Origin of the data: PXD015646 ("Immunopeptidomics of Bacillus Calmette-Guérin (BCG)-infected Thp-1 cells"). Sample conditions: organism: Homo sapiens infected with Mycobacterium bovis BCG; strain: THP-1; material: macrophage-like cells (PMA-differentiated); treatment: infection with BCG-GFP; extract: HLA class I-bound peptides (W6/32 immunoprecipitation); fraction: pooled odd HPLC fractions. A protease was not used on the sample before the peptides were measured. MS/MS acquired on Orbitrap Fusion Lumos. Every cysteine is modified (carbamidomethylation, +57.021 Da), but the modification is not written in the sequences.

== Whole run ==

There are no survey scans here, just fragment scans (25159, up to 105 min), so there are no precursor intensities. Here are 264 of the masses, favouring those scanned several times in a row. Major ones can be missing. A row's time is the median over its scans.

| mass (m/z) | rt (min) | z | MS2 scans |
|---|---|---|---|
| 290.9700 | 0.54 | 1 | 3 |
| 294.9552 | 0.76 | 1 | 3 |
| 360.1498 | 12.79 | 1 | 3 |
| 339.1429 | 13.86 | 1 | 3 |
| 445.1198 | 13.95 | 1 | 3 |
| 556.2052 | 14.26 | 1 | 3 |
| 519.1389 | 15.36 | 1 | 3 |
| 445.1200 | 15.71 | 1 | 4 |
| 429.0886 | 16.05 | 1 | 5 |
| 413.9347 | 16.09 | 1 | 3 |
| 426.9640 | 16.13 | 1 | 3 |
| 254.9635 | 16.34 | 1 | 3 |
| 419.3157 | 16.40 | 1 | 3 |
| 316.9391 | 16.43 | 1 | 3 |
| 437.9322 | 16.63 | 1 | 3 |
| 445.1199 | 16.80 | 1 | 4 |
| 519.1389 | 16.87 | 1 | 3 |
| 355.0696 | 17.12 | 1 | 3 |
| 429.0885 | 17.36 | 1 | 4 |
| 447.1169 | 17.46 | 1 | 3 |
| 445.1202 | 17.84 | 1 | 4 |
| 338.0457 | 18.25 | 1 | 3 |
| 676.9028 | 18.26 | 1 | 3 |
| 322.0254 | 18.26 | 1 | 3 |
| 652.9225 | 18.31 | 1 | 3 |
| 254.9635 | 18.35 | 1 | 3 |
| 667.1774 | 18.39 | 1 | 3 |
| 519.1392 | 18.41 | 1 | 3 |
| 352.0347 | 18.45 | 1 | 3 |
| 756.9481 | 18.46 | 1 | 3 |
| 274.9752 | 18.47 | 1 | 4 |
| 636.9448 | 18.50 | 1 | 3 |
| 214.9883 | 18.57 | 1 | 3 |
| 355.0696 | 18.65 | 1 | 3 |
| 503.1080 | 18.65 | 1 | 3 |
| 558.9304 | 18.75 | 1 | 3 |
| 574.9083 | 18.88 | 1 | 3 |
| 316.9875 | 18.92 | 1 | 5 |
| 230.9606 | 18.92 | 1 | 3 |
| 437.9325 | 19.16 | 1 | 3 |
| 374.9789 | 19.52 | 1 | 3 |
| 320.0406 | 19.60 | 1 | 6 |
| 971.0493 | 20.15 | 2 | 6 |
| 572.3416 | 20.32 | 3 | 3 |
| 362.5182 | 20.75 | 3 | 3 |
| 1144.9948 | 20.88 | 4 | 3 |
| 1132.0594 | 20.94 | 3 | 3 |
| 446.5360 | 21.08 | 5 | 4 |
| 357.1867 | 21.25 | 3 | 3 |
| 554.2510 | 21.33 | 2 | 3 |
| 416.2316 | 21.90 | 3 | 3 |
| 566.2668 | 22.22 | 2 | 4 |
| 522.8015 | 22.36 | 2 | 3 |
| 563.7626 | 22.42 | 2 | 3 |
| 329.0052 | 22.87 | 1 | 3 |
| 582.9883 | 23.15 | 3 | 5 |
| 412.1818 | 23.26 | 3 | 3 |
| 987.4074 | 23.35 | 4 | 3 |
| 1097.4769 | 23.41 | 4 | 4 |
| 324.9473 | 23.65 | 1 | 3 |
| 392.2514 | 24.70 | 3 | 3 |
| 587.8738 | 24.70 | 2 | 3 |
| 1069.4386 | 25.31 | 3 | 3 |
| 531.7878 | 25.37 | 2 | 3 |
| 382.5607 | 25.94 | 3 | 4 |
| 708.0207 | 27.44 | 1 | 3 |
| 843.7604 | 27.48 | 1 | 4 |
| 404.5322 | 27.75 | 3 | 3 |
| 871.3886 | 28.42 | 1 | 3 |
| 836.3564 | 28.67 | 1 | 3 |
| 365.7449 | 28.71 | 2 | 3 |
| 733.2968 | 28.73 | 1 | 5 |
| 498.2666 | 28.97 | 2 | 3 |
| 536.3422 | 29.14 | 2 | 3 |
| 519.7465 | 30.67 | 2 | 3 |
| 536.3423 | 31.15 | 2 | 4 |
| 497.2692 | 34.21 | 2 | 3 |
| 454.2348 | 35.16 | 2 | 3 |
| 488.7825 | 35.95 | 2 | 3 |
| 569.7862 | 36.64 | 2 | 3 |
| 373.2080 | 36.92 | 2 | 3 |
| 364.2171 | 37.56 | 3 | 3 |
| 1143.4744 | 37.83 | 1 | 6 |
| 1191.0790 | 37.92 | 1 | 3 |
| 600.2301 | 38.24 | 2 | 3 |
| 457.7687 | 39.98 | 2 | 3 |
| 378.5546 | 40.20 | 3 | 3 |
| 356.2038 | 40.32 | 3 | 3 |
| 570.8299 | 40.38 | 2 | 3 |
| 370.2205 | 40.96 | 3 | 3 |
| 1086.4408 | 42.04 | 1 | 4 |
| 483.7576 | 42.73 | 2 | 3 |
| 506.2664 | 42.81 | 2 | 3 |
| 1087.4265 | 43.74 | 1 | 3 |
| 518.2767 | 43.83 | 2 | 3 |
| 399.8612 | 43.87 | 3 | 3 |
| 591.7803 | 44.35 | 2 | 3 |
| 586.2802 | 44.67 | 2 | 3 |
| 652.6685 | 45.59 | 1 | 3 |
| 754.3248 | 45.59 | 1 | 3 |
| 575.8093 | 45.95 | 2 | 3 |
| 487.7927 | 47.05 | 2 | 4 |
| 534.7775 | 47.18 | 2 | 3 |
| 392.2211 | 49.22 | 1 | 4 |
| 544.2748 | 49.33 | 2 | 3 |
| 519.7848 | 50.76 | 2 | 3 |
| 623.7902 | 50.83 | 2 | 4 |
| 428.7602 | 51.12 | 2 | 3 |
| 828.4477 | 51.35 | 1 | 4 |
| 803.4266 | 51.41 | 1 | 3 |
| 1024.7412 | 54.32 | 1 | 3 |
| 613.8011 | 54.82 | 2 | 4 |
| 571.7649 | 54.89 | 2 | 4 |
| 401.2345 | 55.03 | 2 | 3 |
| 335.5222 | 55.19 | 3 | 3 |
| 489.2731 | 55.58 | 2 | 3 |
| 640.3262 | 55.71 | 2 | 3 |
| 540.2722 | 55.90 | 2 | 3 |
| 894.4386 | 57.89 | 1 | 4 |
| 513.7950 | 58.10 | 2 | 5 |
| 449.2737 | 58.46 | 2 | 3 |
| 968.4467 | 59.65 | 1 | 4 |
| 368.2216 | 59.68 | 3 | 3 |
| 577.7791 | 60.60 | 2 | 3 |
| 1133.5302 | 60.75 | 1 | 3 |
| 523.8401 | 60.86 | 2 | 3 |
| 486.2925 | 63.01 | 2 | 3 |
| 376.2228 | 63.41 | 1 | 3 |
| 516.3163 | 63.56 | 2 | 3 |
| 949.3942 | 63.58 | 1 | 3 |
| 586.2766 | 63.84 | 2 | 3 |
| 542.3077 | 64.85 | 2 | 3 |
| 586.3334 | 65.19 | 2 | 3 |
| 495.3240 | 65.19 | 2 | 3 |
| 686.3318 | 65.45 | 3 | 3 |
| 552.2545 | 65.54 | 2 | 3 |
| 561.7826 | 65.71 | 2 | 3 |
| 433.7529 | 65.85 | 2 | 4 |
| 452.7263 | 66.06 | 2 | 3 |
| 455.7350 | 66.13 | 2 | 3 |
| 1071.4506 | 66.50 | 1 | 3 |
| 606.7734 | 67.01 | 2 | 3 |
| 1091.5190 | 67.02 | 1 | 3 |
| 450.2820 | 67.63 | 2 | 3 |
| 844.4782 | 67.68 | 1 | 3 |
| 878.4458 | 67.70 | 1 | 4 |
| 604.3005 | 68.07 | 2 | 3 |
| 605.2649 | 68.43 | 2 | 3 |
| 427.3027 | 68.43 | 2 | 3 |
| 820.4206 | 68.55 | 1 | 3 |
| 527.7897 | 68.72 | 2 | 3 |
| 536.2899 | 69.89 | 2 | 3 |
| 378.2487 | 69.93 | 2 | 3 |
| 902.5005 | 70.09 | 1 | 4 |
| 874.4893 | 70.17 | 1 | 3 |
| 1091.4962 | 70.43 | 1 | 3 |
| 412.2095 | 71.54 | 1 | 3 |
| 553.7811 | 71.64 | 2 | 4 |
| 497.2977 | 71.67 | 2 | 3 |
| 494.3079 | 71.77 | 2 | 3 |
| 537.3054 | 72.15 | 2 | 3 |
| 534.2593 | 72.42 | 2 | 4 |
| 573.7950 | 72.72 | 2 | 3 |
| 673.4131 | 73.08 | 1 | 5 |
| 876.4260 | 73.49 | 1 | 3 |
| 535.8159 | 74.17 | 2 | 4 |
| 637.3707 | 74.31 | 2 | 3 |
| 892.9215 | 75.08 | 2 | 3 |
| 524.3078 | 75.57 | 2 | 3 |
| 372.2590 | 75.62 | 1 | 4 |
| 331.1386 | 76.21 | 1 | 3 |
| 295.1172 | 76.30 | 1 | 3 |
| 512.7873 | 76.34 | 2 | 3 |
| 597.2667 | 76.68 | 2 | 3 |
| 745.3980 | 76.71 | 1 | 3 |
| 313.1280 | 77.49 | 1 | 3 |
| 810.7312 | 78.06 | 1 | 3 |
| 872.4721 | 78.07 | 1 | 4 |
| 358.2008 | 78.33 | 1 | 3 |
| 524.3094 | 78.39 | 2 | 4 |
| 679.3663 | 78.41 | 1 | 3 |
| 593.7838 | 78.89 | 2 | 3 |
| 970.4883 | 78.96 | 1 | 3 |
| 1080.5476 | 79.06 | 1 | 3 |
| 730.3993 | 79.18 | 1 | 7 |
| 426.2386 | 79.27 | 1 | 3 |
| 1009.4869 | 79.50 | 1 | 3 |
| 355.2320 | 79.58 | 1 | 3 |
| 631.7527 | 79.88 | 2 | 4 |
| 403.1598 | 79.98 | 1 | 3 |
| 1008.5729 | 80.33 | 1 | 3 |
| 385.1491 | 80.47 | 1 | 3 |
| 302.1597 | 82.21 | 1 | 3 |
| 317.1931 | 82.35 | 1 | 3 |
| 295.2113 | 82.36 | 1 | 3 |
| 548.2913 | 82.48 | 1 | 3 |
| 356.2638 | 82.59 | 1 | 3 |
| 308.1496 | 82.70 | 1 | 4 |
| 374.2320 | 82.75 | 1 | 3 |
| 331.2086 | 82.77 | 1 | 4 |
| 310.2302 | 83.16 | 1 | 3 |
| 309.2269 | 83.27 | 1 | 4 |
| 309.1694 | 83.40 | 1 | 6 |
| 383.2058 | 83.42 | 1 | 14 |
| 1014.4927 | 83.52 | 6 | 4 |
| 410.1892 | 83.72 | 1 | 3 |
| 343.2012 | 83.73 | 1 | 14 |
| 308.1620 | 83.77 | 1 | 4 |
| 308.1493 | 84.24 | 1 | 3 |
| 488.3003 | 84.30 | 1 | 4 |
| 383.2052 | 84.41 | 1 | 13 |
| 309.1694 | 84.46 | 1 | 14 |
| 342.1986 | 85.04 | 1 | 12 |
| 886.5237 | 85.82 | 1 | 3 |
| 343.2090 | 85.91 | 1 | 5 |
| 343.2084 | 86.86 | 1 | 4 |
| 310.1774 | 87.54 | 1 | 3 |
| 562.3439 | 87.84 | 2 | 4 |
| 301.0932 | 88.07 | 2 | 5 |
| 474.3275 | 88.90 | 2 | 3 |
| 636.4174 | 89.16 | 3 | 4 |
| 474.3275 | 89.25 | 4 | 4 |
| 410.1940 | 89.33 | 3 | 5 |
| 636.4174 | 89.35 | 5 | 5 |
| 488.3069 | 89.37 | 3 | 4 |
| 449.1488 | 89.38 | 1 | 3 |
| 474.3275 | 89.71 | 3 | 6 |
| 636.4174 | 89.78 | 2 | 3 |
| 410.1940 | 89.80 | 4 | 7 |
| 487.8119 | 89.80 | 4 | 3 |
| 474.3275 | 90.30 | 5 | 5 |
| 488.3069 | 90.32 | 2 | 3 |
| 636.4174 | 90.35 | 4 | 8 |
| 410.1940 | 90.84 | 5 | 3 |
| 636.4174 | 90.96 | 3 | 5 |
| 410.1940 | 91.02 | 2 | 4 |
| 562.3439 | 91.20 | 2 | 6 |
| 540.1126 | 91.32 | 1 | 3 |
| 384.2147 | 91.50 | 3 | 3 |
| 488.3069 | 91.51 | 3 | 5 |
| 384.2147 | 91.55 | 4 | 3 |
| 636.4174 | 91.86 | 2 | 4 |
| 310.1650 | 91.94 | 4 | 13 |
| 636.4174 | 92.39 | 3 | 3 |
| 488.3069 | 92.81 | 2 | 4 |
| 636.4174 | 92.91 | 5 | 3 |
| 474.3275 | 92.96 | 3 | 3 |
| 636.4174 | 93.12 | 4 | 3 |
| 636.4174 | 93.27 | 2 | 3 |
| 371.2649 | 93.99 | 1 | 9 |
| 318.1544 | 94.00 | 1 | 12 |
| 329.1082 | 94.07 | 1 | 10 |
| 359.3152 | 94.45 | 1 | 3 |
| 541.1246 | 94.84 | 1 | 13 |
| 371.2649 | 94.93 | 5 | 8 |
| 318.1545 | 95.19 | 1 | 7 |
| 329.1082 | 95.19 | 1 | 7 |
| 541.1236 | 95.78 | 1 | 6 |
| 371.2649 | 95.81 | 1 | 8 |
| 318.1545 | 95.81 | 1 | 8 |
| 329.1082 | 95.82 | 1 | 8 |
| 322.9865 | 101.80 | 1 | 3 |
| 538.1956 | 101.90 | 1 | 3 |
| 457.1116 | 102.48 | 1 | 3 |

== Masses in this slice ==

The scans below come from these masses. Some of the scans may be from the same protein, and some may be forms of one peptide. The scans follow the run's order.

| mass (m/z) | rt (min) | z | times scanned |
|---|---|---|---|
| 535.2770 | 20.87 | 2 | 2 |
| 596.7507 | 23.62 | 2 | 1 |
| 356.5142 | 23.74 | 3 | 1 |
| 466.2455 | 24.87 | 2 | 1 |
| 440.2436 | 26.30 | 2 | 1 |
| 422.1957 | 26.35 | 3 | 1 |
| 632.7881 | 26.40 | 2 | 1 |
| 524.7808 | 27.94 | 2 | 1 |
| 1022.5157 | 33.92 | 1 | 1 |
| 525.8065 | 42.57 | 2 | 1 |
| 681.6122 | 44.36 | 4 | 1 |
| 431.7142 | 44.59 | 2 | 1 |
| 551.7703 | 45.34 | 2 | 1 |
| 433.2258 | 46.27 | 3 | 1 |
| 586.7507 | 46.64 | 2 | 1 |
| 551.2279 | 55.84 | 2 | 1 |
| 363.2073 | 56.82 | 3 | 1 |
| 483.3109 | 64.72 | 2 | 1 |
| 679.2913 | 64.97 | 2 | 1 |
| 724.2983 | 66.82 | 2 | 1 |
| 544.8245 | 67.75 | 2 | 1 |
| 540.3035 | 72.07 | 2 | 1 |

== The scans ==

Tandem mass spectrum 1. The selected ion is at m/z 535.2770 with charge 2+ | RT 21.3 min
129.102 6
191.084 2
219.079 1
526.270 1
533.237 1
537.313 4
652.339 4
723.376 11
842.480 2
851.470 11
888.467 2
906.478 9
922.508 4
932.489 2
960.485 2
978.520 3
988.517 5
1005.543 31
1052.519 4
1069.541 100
Possible peptides:
1. M[+15.9949]AKADKARY, 0.99
Protein: High mobility group protein B1 (HMGB1, P09429, Homo sapiens)
Peak annotations: 191.084 is a2+; 219.079 is b2+; 526.270 is p-H2O++; 533.237 is b5+; 537.313 is y4+; 652.339 is y5+; 723.376 is y6+; 851.470 is y7+; 888.467 is b8+; 922.508 is y8+; 1069.541 is p+

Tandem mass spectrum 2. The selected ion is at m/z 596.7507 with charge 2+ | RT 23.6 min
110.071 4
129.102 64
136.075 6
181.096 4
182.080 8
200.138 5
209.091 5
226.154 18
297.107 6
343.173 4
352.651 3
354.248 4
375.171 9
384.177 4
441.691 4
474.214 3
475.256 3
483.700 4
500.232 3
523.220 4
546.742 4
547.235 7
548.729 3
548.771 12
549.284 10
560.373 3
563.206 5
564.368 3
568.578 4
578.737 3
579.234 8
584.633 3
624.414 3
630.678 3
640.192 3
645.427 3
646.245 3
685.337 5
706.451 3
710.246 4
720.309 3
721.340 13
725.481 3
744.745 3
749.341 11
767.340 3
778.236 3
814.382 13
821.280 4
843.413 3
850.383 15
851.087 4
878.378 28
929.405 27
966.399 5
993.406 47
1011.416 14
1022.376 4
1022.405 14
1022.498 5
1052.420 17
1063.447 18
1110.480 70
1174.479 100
Possible peptides:
1. EPKQM[+15.9949]HEDY, 0.99
Protein: Histone-lysine N-methyltransferase NSD3 (NSD3, Q9BZ95, Homo sapiens)
Peak annotations: 110.071 is imm. H; 136.075 is imm. Y; 182.080 is y1+; 209.091 is b2-H2O+; 297.107 is y2+; 375.171 is b6-H2O++; 384.177 is b6++; 483.700 is y7++; 523.220 is y8-H2O++; 563.206 is y4+; 646.245 is y5-CH4SO+; 710.246 is y5+; 749.341 is b6-H2O+; 767.340 is b6+; 821.280 is y6-NH3+; 878.378 is b7-H2O+; 966.399 is y7+; 993.406 is b8-H2O+; 1011.416 is b8+; 1063.447 is y8+

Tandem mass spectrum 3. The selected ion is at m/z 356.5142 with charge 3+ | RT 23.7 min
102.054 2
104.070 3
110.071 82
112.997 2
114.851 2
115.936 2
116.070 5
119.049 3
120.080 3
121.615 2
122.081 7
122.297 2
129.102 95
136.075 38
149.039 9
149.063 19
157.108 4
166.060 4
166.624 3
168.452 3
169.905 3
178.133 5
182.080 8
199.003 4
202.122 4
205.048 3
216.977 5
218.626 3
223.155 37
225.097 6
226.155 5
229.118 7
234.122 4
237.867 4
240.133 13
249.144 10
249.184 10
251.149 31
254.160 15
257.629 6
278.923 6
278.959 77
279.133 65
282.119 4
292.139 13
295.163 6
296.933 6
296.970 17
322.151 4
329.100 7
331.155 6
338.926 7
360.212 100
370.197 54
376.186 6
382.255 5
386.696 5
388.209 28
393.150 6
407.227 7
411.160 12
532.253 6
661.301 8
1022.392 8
Possible peptides:
1. HIHSGEKPY, 0.99
Protein: Zinc finger protein 341 (ZNF341, Q9BYN7, Homo sapiens)
Peak annotations: 102.054 is imm. E; 110.071 is imm. H; 136.075 is imm. Y; 182.080 is y1+; 223.155 is a2+; 225.097 is int(HS); 226.155 is int(KP); 229.118 is b4-H2O++; 251.149 is b2+; 257.629 is b5-H2O++; 279.133 is y2+; 282.119 is int(HSG); 322.151 is b6-H2O++; 331.155 is b6++; 360.212 is a3+; 370.197 is b3-H2O+; 388.209 is b3+; 407.227 is y3+; 411.160 is int(HSGE); 661.301 is b6+

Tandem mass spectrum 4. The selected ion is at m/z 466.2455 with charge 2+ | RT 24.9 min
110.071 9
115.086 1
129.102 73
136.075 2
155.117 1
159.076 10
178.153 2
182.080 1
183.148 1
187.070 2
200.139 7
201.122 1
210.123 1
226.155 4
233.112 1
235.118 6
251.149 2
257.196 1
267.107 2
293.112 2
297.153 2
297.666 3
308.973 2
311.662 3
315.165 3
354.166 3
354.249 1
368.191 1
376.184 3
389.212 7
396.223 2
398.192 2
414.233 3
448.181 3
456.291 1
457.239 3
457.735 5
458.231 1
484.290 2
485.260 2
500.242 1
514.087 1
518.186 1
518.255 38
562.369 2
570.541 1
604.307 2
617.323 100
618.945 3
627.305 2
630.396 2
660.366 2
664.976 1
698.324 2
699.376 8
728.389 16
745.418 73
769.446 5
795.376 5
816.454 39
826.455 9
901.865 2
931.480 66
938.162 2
Possible peptides:
1. DAKVERVD, 0.99
Protein: Serpin B7 (SERPINB7, O75635, Homo sapiens)
Peak annotations: 159.076 is a2+; 187.070 is b2+; 200.139 is int(AK); 233.112 is y2+; 297.153 is b3-H2O+; 315.165 is b3+; 389.212 is y3+; 396.223 is b4-H2O+; 414.233 is b4+; 457.239 is p-H2O++; 457.735 is p-NH3++; 500.242 is y4-H2O+; 518.255 is y4+; 617.323 is y5+; 699.376 is b6+; 728.389 is y6-NH3+; 745.418 is y6+; 816.454 is y7+; 931.480 is p+

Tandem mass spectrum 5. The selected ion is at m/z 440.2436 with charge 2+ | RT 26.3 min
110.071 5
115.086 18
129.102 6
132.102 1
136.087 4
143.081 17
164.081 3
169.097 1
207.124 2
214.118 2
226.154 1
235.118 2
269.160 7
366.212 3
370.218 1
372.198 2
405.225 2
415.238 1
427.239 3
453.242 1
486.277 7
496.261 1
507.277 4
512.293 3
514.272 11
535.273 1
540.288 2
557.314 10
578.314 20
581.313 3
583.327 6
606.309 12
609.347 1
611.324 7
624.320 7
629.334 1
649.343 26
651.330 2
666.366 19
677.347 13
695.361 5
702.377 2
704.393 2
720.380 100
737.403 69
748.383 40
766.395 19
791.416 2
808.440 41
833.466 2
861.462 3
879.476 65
Possible peptides:
1. AAAGRSPHL, 0.99
Protein: Cation-independent mannose-6-phosphate receptor (IGF2R, P11717, Homo sapiens)
Peak annotations: 110.071 is imm. H; 115.086 is a2+; 132.102 is y1+; 143.081 is b2+; 207.124 is int(PH-CO); 214.118 is b3+; 235.118 is int(PH); 269.160 is y2+; 366.212 is y3+; 372.198 is int(AGRS); 427.239 is b5+; 453.242 is y4+; 486.277 is a6+; 496.261 is b6-H2O+; 514.272 is b6+; 583.327 is a7+; 609.347 is y5+; 611.324 is b7+; 649.343 is y6-NH3+; 666.366 is y6+; 720.380 is y7-NH3+; 737.403 is y7+; 748.383 is b8+; 791.416 is y8-NH3+; 808.440 is y8+; 879.476 is p+

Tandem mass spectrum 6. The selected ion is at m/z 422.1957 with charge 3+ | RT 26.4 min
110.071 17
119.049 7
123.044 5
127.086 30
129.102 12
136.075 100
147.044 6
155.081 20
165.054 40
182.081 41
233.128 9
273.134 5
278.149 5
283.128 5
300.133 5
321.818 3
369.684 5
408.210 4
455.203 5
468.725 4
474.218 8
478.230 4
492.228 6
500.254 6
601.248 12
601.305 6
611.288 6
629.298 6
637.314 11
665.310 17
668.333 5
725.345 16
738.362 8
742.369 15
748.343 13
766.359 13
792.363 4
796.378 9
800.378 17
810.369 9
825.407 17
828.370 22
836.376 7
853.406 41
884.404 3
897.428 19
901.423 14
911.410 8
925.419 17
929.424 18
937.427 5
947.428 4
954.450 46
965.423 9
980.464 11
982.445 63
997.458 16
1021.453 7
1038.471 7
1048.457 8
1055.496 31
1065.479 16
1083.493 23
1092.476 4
Possible peptides:
1. GPYHNRQETY, 0.99
Protein: Transmembrane 9 superfamily member 3 (TM9SF3, Q9HD45, Homo sapiens)
Peak annotations: 110.071 is imm. H; 127.086 is a2+; 136.075 is imm. Y; 155.081 is b2+; 182.081 is y1+; 283.128 is y2+; 300.133 is b3-H2O+; 408.210 is int(HNR); 455.203 is b4+; 474.218 is y7++; 725.345 is b6+; 792.363 is y6-H2O+; 796.378 is int(PYHNRQ); 810.369 is y6+; 825.407 is a7+; 836.376 is b7-NH3+; 853.406 is b7+; 929.424 is y7-H2O+; 947.428 is y7+; 954.450 is a8+; 965.423 is b8-NH3+; 982.445 is b8+; 1055.496 is a9+; 1065.479 is b9-H2O+; 1083.493 is b9+; 1092.476 is y8-H2O+

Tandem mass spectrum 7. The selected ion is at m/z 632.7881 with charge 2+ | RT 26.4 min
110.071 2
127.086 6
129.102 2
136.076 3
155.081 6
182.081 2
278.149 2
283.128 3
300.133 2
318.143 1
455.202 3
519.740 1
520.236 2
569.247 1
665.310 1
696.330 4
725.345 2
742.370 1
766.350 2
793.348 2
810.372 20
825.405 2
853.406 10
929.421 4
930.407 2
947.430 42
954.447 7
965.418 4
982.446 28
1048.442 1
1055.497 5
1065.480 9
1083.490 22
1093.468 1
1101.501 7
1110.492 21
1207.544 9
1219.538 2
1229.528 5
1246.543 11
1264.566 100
The same neutral mass as scan 6, at another charge and at about the same time. Shared peaks include scan 6's b6+, b7+, b8+, b9+, y1+, y2+, y6+ and y7+.
Possible peptides:
1. GPYHNRQETY, 0.99
Protein: Transmembrane 9 superfamily member 3 (TM9SF3, Q9HD45, Homo sapiens)
Peak annotations: 110.071 is imm. H; 127.086 is a2+; 136.076 is imm. Y; 155.081 is b2+; 182.081 is y1+; 283.128 is y2+; 300.133 is b3-H2O+; 318.143 is b3+; 455.202 is b4+; 569.247 is b5+; 696.330 is y5+; 725.345 is b6+; 793.348 is y6-NH3+; 810.372 is y6+; 825.405 is a7+; 853.406 is b7+; 929.421 is y7-H2O+; 930.407 is y7-NH3+; 947.430 is y7+; 954.447 is a8+; 965.418 is b8-NH3+; 982.446 is b8+; 1055.497 is a9+; 1065.480 is b9-H2O+; 1083.490 is b9+; 1093.468 is y8-NH3+; 1110.492 is y8+; 1207.544 is y9+; 1264.566 is p+

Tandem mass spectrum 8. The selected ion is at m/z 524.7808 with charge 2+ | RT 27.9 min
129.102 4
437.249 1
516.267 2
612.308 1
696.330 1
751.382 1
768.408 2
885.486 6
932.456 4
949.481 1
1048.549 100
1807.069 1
Possible peptides:
1. VPRSGDRVY, 0.90
Protein: Ubiquitin carboxyl-terminal hydrolase 13 (USP13, Q92995, Homo sapiens)
Peak annotations: 437.249 is y3+; 516.267 is p-NH3++; 612.308 is b6+; 696.330 is y6+; 751.382 is b7-NH3+; 768.408 is b7+; 932.456 is y8-NH3+; 949.481 is y8+; 1048.549 is p+

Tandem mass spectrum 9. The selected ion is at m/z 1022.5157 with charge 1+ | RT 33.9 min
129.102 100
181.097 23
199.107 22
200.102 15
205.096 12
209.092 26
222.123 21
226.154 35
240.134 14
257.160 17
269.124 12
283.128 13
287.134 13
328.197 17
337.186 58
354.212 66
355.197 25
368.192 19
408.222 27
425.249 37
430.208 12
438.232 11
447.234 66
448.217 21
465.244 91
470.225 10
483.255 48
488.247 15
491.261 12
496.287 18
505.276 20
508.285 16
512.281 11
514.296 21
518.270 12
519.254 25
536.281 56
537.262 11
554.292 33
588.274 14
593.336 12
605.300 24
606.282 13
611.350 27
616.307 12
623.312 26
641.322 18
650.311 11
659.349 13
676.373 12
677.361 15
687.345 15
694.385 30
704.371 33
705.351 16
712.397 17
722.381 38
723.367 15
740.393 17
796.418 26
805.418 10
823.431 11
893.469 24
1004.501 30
Possible peptides:
1. EPKQASVTY, 0.99
Protein: Syndecan-3 (SDC3, O75056, Homo sapiens)
Peak annotations: 199.107 is a2+; 269.124 is int(QAS-H2O); 283.128 is y2+; 287.134 is int(QAS); 328.197 is int(KQA); 354.212 is int(PKQ); 355.197 is b3+; 425.249 is int(PKQA); 465.244 is b4-H2O+; 483.255 is b4+; 512.281 is int(PKQAS); 536.281 is b5-H2O+; 537.262 is b5-NH3+; 554.292 is b5+; 611.350 is int(PKQASV); 623.312 is b6-H2O+; 641.322 is b6+; 650.311 is y6-H2O+; 712.397 is a7+; 722.381 is b7-H2O+; 723.367 is b7-NH3+; 740.393 is b7+; 796.418 is y7+; 823.431 is b8-H2O+; 893.469 is y8+; 1004.501 is p-H2O+

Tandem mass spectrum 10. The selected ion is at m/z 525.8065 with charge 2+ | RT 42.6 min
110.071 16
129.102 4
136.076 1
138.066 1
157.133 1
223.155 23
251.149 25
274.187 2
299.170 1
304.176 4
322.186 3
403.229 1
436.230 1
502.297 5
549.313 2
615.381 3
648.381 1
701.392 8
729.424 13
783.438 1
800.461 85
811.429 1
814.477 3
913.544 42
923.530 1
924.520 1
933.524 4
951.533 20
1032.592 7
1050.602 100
Possible peptides:
1. HLANIVERV, 0.99
Protein: E3 ubiquitin-protein ligase TRIM22 (TRIM22, Q8IYM9, Homo sapiens)
Peak annotations: 110.071 is imm. H; 223.155 is a2+; 251.149 is b2+; 274.187 is y2+; 299.170 is int(LAN); 304.176 is b3-H2O+; 322.186 is b3+; 403.229 is y3+; 436.230 is b4+; 502.297 is y4+; 549.313 is b5+; 615.381 is y5+; 648.381 is b6+; 729.424 is y6+; 783.438 is y7-NH3+; 800.461 is y7+; 913.544 is y8+; 933.524 is b8+; 1050.602 is p+

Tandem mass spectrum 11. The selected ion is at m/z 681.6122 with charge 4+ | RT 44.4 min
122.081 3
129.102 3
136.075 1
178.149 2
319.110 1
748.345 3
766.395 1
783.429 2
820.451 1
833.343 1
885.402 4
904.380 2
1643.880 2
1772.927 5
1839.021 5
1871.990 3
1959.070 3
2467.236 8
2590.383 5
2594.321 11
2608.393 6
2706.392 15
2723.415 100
Possible peptides:
1. KKGNFNYVEFTRILKHGAKDKDD, 0.90
Protein: Myosin regulatory light polypeptide 9 (MYL9, P24844, Homo sapiens)
Peak annotations: 129.102 is b2++; 136.075 is imm. Y; 748.345 is y7+; 885.402 is y8+; 1643.880 is y14+; 1772.927 is y15+; 1839.021 is b15+; 1871.990 is y16+; 1959.070 is b16-NH3+; 2467.236 is y21+; 2590.383 is b22+; 2723.415 is p+

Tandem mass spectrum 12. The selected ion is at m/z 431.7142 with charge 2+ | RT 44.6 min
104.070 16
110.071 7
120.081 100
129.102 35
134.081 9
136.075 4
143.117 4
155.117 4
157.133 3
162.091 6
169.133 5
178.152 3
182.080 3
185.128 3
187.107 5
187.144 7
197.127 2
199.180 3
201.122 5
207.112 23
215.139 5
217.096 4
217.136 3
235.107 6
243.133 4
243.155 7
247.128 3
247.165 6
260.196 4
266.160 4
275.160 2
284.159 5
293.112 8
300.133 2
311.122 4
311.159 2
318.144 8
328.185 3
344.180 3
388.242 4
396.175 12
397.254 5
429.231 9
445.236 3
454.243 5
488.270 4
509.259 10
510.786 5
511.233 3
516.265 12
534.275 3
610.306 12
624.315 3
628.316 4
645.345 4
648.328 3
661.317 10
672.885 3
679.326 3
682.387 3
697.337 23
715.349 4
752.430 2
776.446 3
Possible peptides: unknown

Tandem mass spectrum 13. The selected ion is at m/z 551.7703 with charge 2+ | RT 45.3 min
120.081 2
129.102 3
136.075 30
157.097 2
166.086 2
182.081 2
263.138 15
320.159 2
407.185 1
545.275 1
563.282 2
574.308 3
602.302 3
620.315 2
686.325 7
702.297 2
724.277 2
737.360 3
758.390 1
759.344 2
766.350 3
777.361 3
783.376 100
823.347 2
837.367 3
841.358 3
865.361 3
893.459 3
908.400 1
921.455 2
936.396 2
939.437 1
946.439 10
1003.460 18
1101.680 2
Possible peptides:
1. VGYPGRQYY, 0.99
Protein: Rhomboid-related protein 4 (RHBDD1, Q8TEB9, Homo sapiens)
Peak annotations: 129.102 is a2+; 136.075 is imm. Y; 157.097 is b2+; 182.081 is y1+; 320.159 is b3+; 602.302 is int(PGRQY); 686.325 is y5+; 758.390 is b7+; 766.350 is y6-NH3+; 783.376 is y6+; 893.459 is a8+; 921.455 is b8+; 946.439 is y7+; 1003.460 is y8+

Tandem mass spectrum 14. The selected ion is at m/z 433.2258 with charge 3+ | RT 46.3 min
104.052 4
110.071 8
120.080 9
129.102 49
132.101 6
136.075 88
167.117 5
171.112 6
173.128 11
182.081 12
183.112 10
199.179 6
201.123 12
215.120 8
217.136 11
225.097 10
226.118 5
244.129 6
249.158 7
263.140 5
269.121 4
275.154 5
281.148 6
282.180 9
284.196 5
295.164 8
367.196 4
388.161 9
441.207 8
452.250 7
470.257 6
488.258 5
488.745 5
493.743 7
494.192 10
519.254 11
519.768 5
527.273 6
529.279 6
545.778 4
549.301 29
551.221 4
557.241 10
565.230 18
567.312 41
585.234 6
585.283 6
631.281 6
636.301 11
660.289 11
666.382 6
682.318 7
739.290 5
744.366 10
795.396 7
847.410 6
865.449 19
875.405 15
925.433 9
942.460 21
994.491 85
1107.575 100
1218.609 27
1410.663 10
Possible peptides:
1. KMLDKYSHYL, 0.99
Protein: Dedicator of cytokinesis protein 11 (DOCK11, Q5JSL3, Homo sapiens)
Peak annotations: 104.052 is imm. M; 110.071 is imm. H; 132.101 is y1+; 136.075 is imm. Y; 295.164 is y2+; 488.258 is b4+; 493.743 is b8-NH3++; 519.254 is y4+; 519.768 is y8++; 585.283 is y9++; 682.318 is y5+; 925.433 is y7+

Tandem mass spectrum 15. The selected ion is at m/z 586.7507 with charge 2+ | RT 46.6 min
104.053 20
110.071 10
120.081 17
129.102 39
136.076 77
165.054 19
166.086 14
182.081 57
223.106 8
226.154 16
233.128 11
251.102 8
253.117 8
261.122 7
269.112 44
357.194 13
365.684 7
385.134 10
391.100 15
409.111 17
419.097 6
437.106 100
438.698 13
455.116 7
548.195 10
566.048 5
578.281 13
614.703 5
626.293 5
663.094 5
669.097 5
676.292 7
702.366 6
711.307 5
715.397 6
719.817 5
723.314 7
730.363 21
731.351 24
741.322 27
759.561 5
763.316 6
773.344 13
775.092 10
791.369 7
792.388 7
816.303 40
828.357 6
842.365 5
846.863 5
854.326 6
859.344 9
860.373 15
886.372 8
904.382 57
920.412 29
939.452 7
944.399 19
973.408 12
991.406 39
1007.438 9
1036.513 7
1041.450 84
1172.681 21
Possible peptides:
1. MPKPGDDYSY, 0.99
Protein: Proline-rich protein PRCC (PRCC, Q92733, Homo sapiens)
Peak annotations: 104.053 is imm. M; 136.076 is imm. Y; 182.081 is y1+; 226.154 is int(PK); 251.102 is y2-H2O+; 269.112 is y2+; 357.194 is b3+; 385.134 is int(PGDD); 548.195 is int(PGDDY); 626.293 is b6+; 723.314 is b7-H2O+; 741.322 is b7+; 816.303 is y7+; 886.372 is b8-H2O+; 904.382 is b8+; 944.399 is y8+; 973.408 is b9-H2O+; 1041.450 is y9+

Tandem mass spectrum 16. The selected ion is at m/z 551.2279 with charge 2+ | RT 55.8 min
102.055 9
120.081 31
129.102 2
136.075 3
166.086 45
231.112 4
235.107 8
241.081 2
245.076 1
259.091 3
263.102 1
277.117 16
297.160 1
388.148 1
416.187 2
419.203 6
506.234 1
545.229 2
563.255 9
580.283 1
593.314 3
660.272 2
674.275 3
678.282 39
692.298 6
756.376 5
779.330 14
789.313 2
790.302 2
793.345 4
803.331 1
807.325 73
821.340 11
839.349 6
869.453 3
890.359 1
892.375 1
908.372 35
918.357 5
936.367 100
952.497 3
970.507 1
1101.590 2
Possible peptides:
1. DFRSGDEEF, 0.95
Protein: A-kinase anchor protein 8 (AKAP8, O43823, Homo sapiens)
Peak annotations: 102.055 is imm. E; 120.081 is imm. F; 166.086 is y1+; 235.107 is a2+; 241.081 is int(EE-H2O); 245.076 is int(DE); 259.091 is int(EE); 263.102 is b2+; 277.117 is y2-H2O+; 416.187 is int(RSGD); 419.203 is b3+; 506.234 is b4+; 563.255 is b5+; 660.272 is b6-H2O+; 678.282 is b6+; 779.330 is a7+; 789.313 is b7-H2O+; 790.302 is b7-NH3+; 807.325 is b7+; 821.340 is y7-H2O+; 839.349 is y7+; 908.372 is a8+; 918.357 is b8-H2O+; 936.367 is b8+

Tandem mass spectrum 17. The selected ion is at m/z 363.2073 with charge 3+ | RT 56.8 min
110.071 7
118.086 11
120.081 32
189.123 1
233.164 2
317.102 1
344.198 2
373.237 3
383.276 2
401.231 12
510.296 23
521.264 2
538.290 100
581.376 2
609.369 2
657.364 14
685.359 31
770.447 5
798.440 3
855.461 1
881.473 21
Possible peptides:
1. RMLHFLTAV, 0.99
Protein: Ataxin-2-like protein (ATXN2L, Q8WWM7, Homo sapiens)
Peak annotations: 110.071 is imm. H; 118.086 is y1+; 120.081 is imm. F; 189.123 is y2+; 344.198 is y6++; 373.237 is a3+; 401.231 is b3+; 510.296 is a4+; 521.264 is b4-NH3+; 538.290 is b4+; 657.364 is a5+; 685.359 is b5+; 770.447 is a6+; 798.440 is b6+; 881.473 is b7-H2O+

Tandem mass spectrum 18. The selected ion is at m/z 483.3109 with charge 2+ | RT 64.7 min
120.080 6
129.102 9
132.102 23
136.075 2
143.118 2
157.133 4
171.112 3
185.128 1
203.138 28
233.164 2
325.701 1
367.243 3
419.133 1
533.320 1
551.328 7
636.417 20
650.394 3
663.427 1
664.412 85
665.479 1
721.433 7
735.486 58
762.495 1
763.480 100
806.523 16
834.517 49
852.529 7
Possible peptides:
1. LPRPSLVAL, 0.99
Protein: Osteoclast-associated immunoglobulin-like receptor (OSCAR, Q8IYS5, Homo sapiens)
Peak annotations: 132.102 is y1+; 143.118 is int(VA-CO); 171.112 is int(VA); 185.128 is y2-H2O+; 203.138 is y2+; 367.243 is b3+; 533.320 is b5-H2O+; 551.328 is b5+; 636.417 is a6+; 650.394 is int(PRPSLV); 664.412 is b6+; 735.486 is a7+; 763.480 is b7+; 806.523 is a8+; 834.517 is b8+; 852.529 is y8+

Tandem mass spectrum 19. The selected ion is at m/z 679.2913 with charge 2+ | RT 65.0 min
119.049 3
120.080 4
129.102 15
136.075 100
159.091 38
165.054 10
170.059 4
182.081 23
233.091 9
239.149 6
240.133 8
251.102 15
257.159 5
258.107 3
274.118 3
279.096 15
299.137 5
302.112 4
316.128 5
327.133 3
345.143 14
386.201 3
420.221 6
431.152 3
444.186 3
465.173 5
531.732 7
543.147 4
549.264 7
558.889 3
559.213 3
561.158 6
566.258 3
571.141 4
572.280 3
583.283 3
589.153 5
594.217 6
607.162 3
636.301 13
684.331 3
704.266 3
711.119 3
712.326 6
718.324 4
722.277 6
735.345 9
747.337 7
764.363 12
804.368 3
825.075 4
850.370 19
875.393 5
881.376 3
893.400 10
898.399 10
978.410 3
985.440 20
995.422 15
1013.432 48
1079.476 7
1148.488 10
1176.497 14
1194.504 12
Possible peptides:
1. YDWEQKYYY, 0.99
Protein: Enhancer of mRNA-decapping protein 4 (EDC4, Q6P2E9, Homo sapiens)
Peak annotations: 136.075 is imm. Y; 159.091 is imm. W; 182.081 is y1+; 251.102 is a2+; 257.159 is int(QK); 258.107 is int(EQ); 274.118 is int(DW-CO); 279.096 is b2+; 302.112 is int(DW); 316.128 is int(WE); 327.133 is y2-H2O+; 345.143 is y2+; 386.201 is int(EQK); 420.221 is int(QKY); 431.152 is int(DWE); 444.186 is int(WEQ); 465.173 is b3+; 531.732 is y7-NH3++; 549.264 is int(EQKY); 559.213 is int(DWEQ); 572.280 is int(WEQK); 583.283 is int(QKYY); 594.217 is b4+; 636.301 is y4+; 704.266 is b5-H2O+; 722.277 is b5+; 747.337 is y5-NH3+; 764.363 is y5+; 850.370 is b6+; 875.393 is y6-H2O+; 893.400 is y6+; 985.440 is a7+; 995.422 is b7-H2O+; 1013.432 is b7+; 1079.476 is y7+; 1176.497 is b8+; 1194.504 is y8+

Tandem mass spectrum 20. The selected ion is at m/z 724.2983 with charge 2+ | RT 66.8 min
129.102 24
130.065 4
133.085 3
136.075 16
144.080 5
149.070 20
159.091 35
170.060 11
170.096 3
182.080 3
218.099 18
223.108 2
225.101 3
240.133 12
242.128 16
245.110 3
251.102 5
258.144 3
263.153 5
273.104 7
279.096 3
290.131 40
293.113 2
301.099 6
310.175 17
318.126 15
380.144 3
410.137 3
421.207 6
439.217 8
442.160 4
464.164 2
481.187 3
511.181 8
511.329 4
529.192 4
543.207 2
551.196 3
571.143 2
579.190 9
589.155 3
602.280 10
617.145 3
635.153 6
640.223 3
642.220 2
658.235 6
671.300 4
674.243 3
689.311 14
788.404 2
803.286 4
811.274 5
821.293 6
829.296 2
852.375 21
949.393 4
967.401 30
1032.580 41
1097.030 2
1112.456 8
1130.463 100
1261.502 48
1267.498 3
Possible peptides:
1. WMYDYSYEKY, 0.99
Protein: Choline kinase alpha (CHKA, P35790, Homo sapiens)
Peak annotations: 136.075 is imm. Y; 159.091 is imm. W; 182.080 is y1+; 223.108 is int(YS-CO); 240.133 is int(EK-H2O); 251.102 is int(YS); 258.144 is int(EK); 279.096 is int(YD); 290.131 is a2+; 293.113 is int(YE); 310.175 is y2+; 318.126 is b2+; 380.144 is int(SYE); 410.137 is int(MYD); 421.207 is y3-H2O+; 439.217 is y3+; 442.160 is int(YDY); 481.187 is b3+; 529.192 is int(YDYS); 543.207 is int(YSYE); 602.280 is y4+; 671.300 is y5-H2O+; 689.311 is y5+; 852.375 is y6+; 949.393 is y7-H2O+; 967.401 is y7+; 1112.456 is y8-H2O+; 1130.463 is y8+; 1261.502 is y9+

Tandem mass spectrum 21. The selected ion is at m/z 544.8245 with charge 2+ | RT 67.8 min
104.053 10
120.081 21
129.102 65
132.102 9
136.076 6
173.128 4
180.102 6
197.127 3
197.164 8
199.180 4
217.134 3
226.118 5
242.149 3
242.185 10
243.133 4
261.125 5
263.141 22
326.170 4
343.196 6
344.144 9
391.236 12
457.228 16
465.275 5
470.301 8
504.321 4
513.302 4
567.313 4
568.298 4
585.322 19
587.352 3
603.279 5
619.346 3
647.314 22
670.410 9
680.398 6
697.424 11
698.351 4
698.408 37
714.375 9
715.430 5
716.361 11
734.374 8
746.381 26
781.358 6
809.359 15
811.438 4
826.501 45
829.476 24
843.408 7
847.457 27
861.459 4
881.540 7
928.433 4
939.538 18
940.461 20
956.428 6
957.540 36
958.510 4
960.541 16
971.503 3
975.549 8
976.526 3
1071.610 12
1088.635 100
Possible peptides:
1. KLLDDIKML, 0.99
Protein: Syntaxin-binding protein 3 (STXBP3, O00186, Homo sapiens)
Peak annotations: 104.053 is imm. M; 132.102 is y1+; 242.185 is b2+; 263.141 is y2+; 344.144 is int(LDD); 391.236 is y3+; 457.228 is int(LLDD); 470.301 is b4+; 504.321 is y4+; 567.313 is b5-H2O+; 568.298 is b5-NH3+; 585.322 is b5+; 619.346 is y5+; 670.410 is a6+; 680.398 is b6-H2O+; 698.408 is b6+; 716.361 is y6-H2O+; 734.374 is y6+; 826.501 is b7+; 847.457 is y7+; 939.538 is b8-H2O+; 957.540 is b8+; 960.541 is y8+; 1088.635 is p+

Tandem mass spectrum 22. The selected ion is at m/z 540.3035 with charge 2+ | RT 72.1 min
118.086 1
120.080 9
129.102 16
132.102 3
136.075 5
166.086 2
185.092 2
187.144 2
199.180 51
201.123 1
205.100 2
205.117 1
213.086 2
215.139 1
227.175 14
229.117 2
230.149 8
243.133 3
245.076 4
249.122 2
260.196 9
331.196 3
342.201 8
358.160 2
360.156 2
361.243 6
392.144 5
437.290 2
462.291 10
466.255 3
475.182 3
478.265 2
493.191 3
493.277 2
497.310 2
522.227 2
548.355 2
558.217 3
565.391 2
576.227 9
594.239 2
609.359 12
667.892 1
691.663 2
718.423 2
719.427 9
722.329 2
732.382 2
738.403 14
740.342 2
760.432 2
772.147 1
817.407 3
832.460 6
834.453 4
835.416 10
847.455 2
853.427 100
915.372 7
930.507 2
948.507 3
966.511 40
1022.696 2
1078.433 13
Possible peptides:
1. LLDEFTTKL, 0.99
Protein: Syntaxin-binding protein 3 (STXBP3, O00186, Homo sapiens)
Peak annotations: 120.080 is imm. F; 132.102 is y1+; 199.180 is a2+; 201.123 is int(LD-CO); 227.175 is b2+; 229.117 is int(LD); 230.149 is int(TK); 245.076 is int(DE); 249.122 is int(FT); 260.196 is y2+; 331.196 is int(TTK); 342.201 is b3+; 358.160 is int(LDE); 361.243 is y3+; 392.144 is int(DEF); 462.291 is y4+; 478.265 is int(FTTK); 493.191 is int(DEFT); 609.359 is y5+; 738.403 is y6+; 835.416 is y7-H2O+; 853.427 is y7+; 948.507 is b8+; 966.511 is y8+

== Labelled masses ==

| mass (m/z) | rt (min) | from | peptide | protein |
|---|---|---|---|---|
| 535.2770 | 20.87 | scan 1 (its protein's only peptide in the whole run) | M[+15.9949]AKADKARY | HMGB1 (rests on one peptide) |
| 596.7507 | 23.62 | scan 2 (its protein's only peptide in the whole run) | EPKQM[+15.9949]HEDY | NSD3 (rests on one peptide) |
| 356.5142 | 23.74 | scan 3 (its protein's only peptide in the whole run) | HIHSGEKPY | ZNF341 (rests on one peptide) |
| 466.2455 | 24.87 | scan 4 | DAKVERVD | SERPINB7 |
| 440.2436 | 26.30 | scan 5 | AAAGRSPHL | IGF2R |
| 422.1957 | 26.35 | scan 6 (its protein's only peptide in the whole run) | GPYHNRQETY | TM9SF3 (rests on one peptide) |
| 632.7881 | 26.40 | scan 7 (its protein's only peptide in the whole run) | GPYHNRQETY | TM9SF3 (rests on one peptide) |
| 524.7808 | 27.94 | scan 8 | VPRSGDRVY | USP13 |
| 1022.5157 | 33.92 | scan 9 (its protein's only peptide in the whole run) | EPKQASVTY | SDC3 (rests on one peptide) |
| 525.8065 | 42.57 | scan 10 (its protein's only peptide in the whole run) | HLANIVERV | TRIM22 (rests on one peptide) |
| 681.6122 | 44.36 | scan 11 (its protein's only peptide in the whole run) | KKGNFNYVEFTRILKHGAKDKDD | MYL9 (rests on one peptide) |
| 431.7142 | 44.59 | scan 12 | unknown | - |
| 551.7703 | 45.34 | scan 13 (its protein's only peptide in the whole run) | VGYPGRQYY | RHBDD1 (rests on one peptide) |
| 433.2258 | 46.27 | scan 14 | KMLDKYSHYL | DOCK11 |
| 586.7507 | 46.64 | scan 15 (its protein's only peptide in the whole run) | MPKPGDDYSY | PRCC (rests on one peptide) |
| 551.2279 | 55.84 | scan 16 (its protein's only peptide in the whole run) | DFRSGDEEF | AKAP8 (rests on one peptide) |
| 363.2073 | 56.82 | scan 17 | RMLHFLTAV | ATXN2L |
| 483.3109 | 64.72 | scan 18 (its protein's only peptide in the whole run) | LPRPSLVAL | OSCAR (rests on one peptide) |
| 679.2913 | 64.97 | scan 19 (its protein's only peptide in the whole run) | YDWEQKYYY | EDC4 (rests on one peptide) |
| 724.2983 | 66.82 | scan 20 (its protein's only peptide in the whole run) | WMYDYSYEKY | CHKA (rests on one peptide) |
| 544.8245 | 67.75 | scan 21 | KLLDDIKML | STXBP3 |
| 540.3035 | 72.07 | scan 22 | LLDEFTTKL | STXBP3 |

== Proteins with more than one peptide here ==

- Scans 21 and 22: 2 peptides of Syntaxin-binding protein 3 (STXBP3, O00186, Homo sapiens). These scans cover residues 36-44 and 571-579 of its 592 residues.